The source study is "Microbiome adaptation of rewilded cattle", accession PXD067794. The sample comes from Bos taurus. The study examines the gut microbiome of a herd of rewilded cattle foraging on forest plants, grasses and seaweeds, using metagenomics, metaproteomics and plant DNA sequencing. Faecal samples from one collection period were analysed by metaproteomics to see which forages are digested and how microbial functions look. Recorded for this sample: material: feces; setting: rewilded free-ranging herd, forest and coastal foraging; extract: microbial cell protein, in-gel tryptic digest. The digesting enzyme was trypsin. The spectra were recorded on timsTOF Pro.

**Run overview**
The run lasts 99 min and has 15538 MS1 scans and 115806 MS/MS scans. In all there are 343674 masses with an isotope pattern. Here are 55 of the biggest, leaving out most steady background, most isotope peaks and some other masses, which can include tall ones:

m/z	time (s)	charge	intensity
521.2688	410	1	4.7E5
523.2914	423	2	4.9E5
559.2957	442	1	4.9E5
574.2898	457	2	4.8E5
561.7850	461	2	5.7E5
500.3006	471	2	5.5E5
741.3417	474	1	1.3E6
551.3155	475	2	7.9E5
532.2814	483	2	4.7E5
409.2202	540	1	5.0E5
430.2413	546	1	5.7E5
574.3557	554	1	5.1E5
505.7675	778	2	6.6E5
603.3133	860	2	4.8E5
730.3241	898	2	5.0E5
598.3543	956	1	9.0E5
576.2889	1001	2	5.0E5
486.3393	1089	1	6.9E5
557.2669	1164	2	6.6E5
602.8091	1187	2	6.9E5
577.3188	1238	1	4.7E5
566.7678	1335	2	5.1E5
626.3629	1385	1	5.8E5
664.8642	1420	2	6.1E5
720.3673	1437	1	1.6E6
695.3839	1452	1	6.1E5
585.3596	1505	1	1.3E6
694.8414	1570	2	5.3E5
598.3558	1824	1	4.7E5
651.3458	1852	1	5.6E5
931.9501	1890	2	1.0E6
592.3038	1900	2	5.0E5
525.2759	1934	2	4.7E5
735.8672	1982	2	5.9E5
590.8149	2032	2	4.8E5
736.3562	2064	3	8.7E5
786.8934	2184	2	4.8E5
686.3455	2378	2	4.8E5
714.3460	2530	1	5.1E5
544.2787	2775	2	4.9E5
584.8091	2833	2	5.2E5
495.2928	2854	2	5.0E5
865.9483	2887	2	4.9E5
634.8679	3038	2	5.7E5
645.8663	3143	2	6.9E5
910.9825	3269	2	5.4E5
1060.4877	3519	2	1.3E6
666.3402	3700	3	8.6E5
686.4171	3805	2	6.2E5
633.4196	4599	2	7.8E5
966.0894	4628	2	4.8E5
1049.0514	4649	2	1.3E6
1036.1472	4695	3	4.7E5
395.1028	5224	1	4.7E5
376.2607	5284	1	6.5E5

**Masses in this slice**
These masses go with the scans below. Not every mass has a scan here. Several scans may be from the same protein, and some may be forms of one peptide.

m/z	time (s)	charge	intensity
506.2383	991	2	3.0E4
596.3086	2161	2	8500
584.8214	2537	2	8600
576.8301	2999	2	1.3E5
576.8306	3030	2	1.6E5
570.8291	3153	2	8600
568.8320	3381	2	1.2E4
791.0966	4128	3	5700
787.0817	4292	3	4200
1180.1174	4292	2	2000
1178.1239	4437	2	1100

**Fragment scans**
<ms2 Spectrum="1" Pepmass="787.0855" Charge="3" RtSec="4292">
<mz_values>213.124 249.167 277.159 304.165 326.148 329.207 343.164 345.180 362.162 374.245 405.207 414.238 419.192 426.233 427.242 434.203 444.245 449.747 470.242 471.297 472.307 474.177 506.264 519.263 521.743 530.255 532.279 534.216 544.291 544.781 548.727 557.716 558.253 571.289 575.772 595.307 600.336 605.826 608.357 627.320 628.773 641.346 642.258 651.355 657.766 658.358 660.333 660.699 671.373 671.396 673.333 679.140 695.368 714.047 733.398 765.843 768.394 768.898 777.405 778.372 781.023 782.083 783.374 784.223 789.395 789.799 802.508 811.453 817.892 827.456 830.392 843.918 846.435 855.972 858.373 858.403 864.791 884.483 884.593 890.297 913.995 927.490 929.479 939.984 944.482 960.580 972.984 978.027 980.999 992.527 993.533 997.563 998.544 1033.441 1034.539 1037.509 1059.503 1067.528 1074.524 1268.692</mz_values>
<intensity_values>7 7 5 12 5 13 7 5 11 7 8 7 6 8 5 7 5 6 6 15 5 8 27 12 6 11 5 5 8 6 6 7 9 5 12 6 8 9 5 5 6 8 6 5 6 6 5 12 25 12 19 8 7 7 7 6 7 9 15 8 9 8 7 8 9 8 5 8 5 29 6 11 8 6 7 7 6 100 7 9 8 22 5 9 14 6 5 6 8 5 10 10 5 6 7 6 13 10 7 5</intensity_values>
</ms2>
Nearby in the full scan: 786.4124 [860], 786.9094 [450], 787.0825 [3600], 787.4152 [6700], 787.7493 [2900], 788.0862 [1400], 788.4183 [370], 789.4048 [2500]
Assignments:
ion	m/z
y3+	374.245
y4+	471.297
y5+	600.336
y6+	671.373
y8+	827.456
y8++	414.238
y9+	884.483
y10+	997.563
y17++	927.490
y18++	978.027
b2+	277.159
b3+	405.207
b4+	506.264
b8+	944.482
b9+	1059.503
int. PNN	326.148
int. NID	343.164
int. DIW(kyn)	419.192
int. IDIW(kyn)	532.279
Call: LYQTPNNIDIW(kyn)IGGVAEPLNK, 85%
Source protein: Myeloperoxidase (MPO, A6QPT4)

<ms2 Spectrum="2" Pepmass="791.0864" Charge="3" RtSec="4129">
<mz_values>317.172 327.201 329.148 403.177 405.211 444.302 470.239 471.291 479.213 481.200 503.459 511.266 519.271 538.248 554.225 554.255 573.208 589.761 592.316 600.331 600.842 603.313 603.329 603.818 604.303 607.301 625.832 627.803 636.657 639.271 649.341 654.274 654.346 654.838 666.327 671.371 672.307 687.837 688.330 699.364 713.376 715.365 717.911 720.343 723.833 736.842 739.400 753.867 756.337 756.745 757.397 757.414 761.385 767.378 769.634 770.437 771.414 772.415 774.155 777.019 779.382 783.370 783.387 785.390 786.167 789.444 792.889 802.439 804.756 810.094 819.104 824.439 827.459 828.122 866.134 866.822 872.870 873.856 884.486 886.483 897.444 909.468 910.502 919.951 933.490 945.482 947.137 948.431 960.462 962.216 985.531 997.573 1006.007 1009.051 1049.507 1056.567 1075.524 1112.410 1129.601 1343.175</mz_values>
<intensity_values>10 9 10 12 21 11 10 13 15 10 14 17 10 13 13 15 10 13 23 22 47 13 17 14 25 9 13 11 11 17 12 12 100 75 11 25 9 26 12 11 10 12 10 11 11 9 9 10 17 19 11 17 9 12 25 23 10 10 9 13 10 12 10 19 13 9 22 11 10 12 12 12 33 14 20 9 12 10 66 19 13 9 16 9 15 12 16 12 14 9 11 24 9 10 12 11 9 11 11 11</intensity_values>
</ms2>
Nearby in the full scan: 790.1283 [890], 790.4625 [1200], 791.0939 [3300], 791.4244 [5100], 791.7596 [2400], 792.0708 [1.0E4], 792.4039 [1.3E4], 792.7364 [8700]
Compared with scan 1, the neutral mass is about 12.00 Da heavier. Shared peaks include scan 1's b3+, y4+, y5+, y6+, y8+, y9+ and y10+. Moved by the same mass, divided by the ion's charge: scan 1's y17++ to 933.490.
Assignments:
ion	m/z
y4+	471.291
y5+	600.331
y6+	671.371
y7+	770.437
y8+	827.459
y9+	884.486
y10+	997.573
y17++	933.490
b3+	405.211
b5+	603.313
y6-NH3+	654.346
int. IGGV	327.201
int. PNNID	554.255
Call: LYQTPNNIDIW(ox)IGGVAEPLNK, 60% or LYQTP(ox)NNIDIWIGGVAEPLNK, 15%
Localization is not certain.
Source protein: Myeloperoxidase (MPO, A6QPT4), if the peptide is right

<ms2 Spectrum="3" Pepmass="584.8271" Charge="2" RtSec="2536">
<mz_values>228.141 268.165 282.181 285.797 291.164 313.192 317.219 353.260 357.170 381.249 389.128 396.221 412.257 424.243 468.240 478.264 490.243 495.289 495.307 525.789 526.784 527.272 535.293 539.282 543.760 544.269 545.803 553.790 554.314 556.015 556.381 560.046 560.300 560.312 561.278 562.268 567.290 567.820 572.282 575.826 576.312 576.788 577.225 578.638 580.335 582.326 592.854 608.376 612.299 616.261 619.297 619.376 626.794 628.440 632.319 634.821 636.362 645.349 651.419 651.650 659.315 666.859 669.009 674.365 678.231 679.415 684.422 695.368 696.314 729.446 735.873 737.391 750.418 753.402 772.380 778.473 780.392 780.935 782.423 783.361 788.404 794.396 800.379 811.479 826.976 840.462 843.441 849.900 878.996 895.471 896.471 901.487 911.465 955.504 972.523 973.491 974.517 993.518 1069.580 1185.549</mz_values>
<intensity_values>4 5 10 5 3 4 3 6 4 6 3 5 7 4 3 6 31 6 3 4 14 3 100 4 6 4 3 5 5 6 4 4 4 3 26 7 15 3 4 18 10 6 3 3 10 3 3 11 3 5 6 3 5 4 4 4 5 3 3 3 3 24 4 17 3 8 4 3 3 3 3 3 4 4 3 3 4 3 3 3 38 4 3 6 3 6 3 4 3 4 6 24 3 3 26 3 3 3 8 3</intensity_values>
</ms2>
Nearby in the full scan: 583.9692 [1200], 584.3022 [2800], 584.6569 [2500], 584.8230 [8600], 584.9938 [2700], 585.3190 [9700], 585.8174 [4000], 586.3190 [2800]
Assignments:
ion	m/z
y3+	490.243
y4+	561.278
y5+	674.365
y6+	788.404
y7+	901.487
y8+	972.523
y9+	1069.580
y9++	535.293
b3+	268.165
b4+	381.249
b5+	495.289
b6+	608.376
b7+	679.415
y8-NH3+	955.504
y9-NH3++	526.784
b5-NH3+	478.264
a7+	651.419
p-H2O++	575.826
p-NH3++	576.312
int. PAL	282.181
int. PALN	396.221
int. ALNL	412.257
Call: VPALNLAPW(diox)R, 85%
Source protein: Myeloperoxidase (MPO, A6QPT4)

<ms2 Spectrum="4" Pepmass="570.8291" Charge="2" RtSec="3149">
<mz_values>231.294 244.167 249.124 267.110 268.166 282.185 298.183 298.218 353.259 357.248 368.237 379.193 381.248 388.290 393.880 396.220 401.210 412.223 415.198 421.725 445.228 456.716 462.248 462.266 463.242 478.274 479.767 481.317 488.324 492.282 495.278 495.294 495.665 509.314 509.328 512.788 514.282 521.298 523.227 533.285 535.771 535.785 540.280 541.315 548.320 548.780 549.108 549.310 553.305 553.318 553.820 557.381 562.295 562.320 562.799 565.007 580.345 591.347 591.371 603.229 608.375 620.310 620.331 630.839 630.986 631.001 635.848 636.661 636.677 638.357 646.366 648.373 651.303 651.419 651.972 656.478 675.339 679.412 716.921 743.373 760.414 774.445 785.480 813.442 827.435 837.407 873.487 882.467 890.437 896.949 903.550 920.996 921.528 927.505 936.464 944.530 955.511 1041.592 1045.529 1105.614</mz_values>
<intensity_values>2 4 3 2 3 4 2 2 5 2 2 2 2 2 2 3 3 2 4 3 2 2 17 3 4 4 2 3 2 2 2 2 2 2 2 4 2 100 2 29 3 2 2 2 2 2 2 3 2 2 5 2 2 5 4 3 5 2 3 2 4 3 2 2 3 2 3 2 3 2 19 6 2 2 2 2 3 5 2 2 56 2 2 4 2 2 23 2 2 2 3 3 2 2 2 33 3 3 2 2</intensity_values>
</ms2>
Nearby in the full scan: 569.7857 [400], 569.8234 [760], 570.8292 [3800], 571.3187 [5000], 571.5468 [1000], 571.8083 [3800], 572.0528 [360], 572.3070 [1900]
Compared with scan 3, the neutral mass is about 28.00 Da lighter. The peaks in common include that scan's b3+, b4+, b5+, b6+ and b7+. Moved by the same mass: scan 3's y3+ to 462.248, y4+ to 533.285, y5+ to 646.366, y6+ to 760.414, y7+ to 873.487.
Assignments:
ion	m/z
y3+	462.248
y4+	533.285
y5+	646.366
y6+	760.414
y7+	873.487
y8+	944.530
y9+	1041.592
y9++	521.298
b3+	268.166
b4+	381.248
b5+	495.294
b6+	608.375
b7+	679.412
y3-NH3+	445.228
y6-NH3+	743.373
y8-NH3+	927.505
y9-NH3++	512.788
b5-NH3+	478.274
b6-NH3+	591.347
a7+	651.419
p-NH3++	562.320
int. PAL	282.185
int. PALNLA	580.345
Call: VPALNLAPW(kyn)R, 85%
Source protein: Myeloperoxidase (MPO, A6QPT4)

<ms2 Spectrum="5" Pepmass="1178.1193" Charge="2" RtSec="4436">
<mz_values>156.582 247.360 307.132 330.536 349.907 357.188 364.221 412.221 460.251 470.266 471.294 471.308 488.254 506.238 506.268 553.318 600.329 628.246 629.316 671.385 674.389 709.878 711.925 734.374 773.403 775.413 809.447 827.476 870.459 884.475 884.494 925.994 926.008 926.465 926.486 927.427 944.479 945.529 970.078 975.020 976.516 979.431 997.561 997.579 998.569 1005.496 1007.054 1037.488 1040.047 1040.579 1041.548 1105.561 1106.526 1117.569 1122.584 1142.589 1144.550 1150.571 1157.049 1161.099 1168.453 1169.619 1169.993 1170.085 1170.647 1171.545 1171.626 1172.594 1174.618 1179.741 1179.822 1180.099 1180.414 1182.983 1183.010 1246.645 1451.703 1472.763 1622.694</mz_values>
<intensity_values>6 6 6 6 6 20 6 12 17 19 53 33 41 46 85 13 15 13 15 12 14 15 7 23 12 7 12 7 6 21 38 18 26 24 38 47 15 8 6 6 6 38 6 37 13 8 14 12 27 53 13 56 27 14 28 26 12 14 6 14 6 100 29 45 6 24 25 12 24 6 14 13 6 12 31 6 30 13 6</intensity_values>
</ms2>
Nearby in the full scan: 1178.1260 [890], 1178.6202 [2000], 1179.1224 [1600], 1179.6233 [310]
Relative to scan 1, this peptide measures about 4.01 Da lighter. The peaks in common include that scan's b4+, b8+, y4+, y5+, y6+, y9+ and y10+.
Assignments:
ion	m/z
y4+	471.294
y5+	600.329
y6+	671.385
y8+	827.476
y9+	884.475
y10+	997.561
y19++	1040.047
b4+	506.268
b8+	944.479
b10+	1172.594
y8-H2O+	809.447
b4-H2O+	488.254
b8-H2O+	926.465
p-NH3++	1169.619
Call: LYQTPNNIDIWIGGVAEPLNK, 99%
Source protein: Myeloperoxidase (MPO, A6QPT4)

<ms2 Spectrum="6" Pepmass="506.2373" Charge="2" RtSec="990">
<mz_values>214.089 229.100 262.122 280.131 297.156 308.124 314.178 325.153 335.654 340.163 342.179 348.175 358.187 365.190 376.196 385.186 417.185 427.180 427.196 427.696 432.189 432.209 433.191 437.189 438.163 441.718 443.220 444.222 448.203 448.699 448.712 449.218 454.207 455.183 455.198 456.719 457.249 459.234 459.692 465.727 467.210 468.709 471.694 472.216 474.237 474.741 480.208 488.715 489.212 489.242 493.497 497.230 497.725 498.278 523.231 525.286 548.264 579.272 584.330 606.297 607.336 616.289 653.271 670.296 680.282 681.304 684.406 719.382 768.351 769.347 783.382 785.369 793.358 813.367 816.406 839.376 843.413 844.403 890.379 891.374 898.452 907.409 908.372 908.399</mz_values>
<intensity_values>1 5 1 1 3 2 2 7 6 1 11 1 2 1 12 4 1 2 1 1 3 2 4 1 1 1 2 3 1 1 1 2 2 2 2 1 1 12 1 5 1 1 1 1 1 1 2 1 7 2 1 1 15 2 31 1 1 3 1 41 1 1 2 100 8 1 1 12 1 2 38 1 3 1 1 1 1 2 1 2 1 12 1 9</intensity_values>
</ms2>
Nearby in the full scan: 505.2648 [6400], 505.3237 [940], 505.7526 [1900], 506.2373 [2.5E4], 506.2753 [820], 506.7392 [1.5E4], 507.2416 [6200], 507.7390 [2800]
Assignments:
ion	m/z
y3+	376.196
y4+	523.231
y4++	262.122
y5+	670.296
y5++	335.654
y6+	783.382
y7++	449.218
b3+	342.179
b4+	489.242
y3-H2O+	358.187
y4-CH4SO+	459.234
y5-CH4SO+	606.297
y5-NH3+	653.271
y6-CH4SO+	719.382
b3-NH3+	325.153
b4-NH3+	472.216
a3+	314.178
p-CH4SO++	474.237
p-H2O++	497.230
p-NH3++	497.725
p-CH4SO++ M+1	474.741
Call: NNIFM(ox)SNR, 99%
Source protein: Myeloperoxidase (MPO, A6QPT4)

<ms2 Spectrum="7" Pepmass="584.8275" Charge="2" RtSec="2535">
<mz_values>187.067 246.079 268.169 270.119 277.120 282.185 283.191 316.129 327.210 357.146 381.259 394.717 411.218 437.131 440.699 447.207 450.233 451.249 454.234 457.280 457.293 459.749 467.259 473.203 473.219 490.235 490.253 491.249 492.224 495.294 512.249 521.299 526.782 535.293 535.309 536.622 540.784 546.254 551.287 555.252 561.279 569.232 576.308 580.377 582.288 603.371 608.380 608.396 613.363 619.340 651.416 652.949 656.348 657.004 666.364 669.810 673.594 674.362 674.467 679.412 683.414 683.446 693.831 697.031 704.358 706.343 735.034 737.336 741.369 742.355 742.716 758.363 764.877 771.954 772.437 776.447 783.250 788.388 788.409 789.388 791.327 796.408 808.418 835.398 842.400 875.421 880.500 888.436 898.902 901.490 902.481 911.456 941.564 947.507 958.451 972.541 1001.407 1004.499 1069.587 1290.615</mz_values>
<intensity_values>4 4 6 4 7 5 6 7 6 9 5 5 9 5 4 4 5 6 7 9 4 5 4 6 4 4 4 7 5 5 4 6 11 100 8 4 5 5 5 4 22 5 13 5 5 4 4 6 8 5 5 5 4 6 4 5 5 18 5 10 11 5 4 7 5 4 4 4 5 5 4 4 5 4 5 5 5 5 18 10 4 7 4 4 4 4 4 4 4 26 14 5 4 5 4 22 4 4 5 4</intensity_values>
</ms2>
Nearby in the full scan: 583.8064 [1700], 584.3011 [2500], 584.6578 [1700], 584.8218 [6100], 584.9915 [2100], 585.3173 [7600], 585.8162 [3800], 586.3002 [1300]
The same precursor as scan 3 and at about the same time. The peaks in common include scan 3's y3+, y4+, y5+, y6+, y7+, y8+, y9+ and y9++.
Assignments:
ion	m/z
y3+	490.235
y4+	561.279
y5+	674.362
y6+	788.409
y7+	901.490
y7++	451.249
y8+	972.541
y9+	1069.587
y9++	535.293
b3+	268.169
b5+	495.294
b6+	608.380
b7+	679.412
y3-NH3+	473.219
y9-NH3++	526.782
a7+	651.416
p-NH3++	576.308
Call: VPALNLAPW(diox)R, 85%
Source protein: Myeloperoxidase (MPO, A6QPT4)

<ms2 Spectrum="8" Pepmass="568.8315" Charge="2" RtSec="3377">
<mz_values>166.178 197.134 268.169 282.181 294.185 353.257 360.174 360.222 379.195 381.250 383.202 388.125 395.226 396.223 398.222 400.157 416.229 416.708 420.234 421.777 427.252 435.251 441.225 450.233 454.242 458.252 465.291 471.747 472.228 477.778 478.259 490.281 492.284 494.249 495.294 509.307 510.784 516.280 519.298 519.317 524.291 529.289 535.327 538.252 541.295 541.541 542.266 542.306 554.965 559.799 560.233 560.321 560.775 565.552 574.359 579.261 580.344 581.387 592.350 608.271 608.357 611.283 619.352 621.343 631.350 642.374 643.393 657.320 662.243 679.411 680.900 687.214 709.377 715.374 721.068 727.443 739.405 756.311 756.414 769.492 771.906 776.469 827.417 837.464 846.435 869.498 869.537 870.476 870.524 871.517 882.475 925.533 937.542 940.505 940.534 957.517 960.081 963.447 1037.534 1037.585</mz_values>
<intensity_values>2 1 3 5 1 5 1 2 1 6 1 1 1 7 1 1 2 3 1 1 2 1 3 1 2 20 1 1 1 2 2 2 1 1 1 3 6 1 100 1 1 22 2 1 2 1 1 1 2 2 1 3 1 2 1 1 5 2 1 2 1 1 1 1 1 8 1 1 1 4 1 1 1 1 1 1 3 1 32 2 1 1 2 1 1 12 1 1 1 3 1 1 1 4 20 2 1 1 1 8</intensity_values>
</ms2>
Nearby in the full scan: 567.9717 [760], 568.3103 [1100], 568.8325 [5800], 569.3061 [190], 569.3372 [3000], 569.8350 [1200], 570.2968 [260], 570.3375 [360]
Relative to scan 4, this peptide measures about 4.00 Da lighter. Shared peaks include scan 4's b3+, b4+, b5+ and b7+. Moved by the same mass: scan 4's y3+ to 458.252, y4+ to 529.289, y5+ to 642.374, y6+ to 756.414, y7+ to 869.498.
Assignments:
ion	m/z
y3+	458.252
y4+	529.289
y5+	642.374
y6+	756.414
y7+	869.498
y7++	435.251
y8+	940.534
y9+	1037.585
y9++	519.298
b3+	268.169
b4+	381.250
b5+	495.294
b7+	679.411
b8+	776.469
y3-NH3+	441.225
y9-NH3++	510.784
b5-NH3+	478.259
a4+	353.257
p-NH3++	560.321
int. PAL	282.181
int. PALN	396.223
int. PALNL	509.307
int. PALNLA	580.344
Call: VPALNLAPWR, 99%
Source protein: Myeloperoxidase (MPO, A6QPT4)

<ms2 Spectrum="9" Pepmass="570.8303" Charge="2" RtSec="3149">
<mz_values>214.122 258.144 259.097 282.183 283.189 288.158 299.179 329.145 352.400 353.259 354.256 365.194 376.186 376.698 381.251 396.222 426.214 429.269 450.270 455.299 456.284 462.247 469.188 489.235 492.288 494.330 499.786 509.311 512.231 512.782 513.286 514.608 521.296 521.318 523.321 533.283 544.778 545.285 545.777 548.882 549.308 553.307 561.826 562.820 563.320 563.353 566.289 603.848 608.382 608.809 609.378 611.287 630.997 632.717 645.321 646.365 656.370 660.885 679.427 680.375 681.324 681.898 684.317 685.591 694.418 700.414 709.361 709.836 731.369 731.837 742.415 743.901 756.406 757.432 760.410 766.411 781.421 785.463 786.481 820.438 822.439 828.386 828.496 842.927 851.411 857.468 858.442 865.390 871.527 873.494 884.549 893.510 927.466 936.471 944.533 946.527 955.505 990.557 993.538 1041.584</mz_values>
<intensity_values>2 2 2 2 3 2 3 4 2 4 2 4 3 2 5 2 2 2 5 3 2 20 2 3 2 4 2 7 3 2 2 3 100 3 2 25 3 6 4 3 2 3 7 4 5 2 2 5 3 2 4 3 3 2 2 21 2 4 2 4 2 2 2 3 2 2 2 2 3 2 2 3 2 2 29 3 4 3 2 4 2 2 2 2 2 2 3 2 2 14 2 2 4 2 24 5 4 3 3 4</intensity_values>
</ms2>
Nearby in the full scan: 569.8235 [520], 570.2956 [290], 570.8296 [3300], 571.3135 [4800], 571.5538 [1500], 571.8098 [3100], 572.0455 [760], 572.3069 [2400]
The same precursor as scan 4 and at about the same time. Recurring here: scan 4's y3+, y4+, y5+, y6+, y7+, y8+, y9+ and y9++.
Assignments:
ion	m/z
y2+	365.194
y3+	462.247
y4+	533.283
y5+	646.365
y6+	760.410
y7+	873.494
y8+	944.533
y9+	1041.584
y9++	521.296
b4+	381.251
b6+	608.382
y9-NH3++	512.782
p-H2O++	561.826
int. PAL	282.183
int. PALN	396.222
int. PALNL	509.311
y9-NH3++ M+1	513.286
Call: VPALNLAPW(kyn)R, 85%
Source protein: Myeloperoxidase (MPO, A6QPT4)

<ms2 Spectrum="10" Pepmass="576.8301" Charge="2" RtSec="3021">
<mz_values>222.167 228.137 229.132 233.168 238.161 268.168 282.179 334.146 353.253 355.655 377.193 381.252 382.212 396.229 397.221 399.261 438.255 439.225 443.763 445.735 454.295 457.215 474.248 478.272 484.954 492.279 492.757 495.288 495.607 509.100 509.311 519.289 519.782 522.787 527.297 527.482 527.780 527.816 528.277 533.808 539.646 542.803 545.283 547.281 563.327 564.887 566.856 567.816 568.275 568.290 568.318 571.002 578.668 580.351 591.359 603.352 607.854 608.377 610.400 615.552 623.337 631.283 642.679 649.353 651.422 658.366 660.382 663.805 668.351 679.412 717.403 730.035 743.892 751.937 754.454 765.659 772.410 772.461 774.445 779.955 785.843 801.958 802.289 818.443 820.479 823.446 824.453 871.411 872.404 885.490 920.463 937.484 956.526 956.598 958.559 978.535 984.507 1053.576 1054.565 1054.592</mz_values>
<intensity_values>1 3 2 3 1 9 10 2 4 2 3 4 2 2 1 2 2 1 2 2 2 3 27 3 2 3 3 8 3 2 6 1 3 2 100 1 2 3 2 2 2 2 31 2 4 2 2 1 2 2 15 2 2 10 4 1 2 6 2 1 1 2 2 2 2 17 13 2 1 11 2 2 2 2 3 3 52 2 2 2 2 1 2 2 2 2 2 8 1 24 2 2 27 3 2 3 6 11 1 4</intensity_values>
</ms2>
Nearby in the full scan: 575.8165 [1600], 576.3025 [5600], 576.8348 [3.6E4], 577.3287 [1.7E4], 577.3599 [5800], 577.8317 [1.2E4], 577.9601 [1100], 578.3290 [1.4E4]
Against scan 8, this peptide measures about 16.00 Da heavier. The peaks in common include scan 8's b3+, b4+, b5+ and b7+. Moved by the same mass: scan 8's y3+ to 474.248, y4+ to 545.283, y5+ to 658.366, y6+ to 772.410, y7+ to 885.490.
Assignments:
ion	m/z
y2+	377.193
y3+	474.248
y4+	545.283
y5+	658.366
y6+	772.410
y7+	885.490
y8+	956.526
y9+	1053.576
y9++	527.297
b3+	268.168
b4+	381.252
b5+	495.288
b6+	608.377
b7+	679.412
b9+	978.535
y3-NH3+	457.215
b5-NH3+	478.272
b6-NH3+	591.359
a4+	353.253
a7+	651.422
p-H2O++	567.816
p-NH3++	568.318
int. PAL	282.179
int. PALNL	509.311
Call: VPALNLAPW(ox)R, 75%
Source protein: Myeloperoxidase (MPO, A6QPT4), if the peptide is right

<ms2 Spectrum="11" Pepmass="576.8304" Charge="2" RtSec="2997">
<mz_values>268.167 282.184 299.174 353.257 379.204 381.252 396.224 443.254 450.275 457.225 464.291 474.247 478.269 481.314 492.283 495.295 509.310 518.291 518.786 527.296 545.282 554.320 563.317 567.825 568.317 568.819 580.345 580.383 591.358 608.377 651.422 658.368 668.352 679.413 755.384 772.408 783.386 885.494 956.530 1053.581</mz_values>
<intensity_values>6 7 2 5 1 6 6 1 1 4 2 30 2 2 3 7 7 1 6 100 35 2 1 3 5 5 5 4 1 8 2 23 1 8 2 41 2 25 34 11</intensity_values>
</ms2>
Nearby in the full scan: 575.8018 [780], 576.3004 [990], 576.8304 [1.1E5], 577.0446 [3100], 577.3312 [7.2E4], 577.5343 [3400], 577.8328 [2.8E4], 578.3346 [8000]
Relative to scan 8, the neutral mass is about 16.00 Da heavier. Shared peaks include scan 8's b3+, b4+, b5+ and b7+. Shifted by that mass: scan 8's y3+ to 474.247, y4+ to 545.282, y5+ to 658.368, y6+ to 772.408, y7+ to 885.494.
Assignments:
ion	m/z
y3+	474.247
y4+	545.282
y5+	658.368
y6+	772.408
y7+	885.494
y7++	443.254
y8+	956.530
y9+	1053.581
y9++	527.296
b3+	268.167
b4+	381.252
b5+	495.295
b6+	608.377
b7+	679.413
y3-NH3+	457.225
y6-NH3+	755.384
y9-NH3++	518.786
b5-NH3+	478.269
b6-NH3+	591.358
a4+	353.257
a6+	580.383
a7+	651.422
p-H2O++	567.825
p-NH3++	568.317
int. PAL	282.184
int. ALN	299.174
int. PALN	396.224
int. PALNL	509.310
int. PALNLA	580.345
p-NH3++ M+1	568.819
Call: VPALNLAPW(ox)R, 65% or VPALNLAP(ox)WR, 5%
Localization is not certain.
Source protein: Myeloperoxidase (MPO, A6QPT4), if the peptide is right

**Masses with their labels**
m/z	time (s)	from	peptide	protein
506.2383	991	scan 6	NNIFM(ox)SNR	MPO
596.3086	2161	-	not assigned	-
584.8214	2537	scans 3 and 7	VPALNLAPW(diox)R	MPO
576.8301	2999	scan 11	VPALNLAPW(ox)R (uncertain)	MPO, if the peptide is right
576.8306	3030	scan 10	VPALNLAPW(ox)R (uncertain)	MPO, if the peptide is right
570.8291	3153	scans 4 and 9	VPALNLAPW(kyn)R	MPO
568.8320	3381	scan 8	VPALNLAPWR	MPO
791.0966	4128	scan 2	LYQTPNNIDIW(ox)IGGVAEPLNK (uncertain)	MPO, if the peptide is right
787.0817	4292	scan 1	LYQTPNNIDIW(kyn)IGGVAEPLNK	MPO
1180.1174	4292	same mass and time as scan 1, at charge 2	LYQTPNNIDIW(kyn)IGGVAEPLNK	MPO
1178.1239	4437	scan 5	LYQTPNNIDIWIGGVAEPLNK	MPO

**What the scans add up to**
- Scans 1, 3, 4, 5, 6, 7, 8 and 9: 3 peptides of Myeloperoxidase (MPO, A6QPT4). These scans cover residues 607-627, 689-696 and 707-716 of its 719 residues. Scans 2, 10 and 11 may belong here too.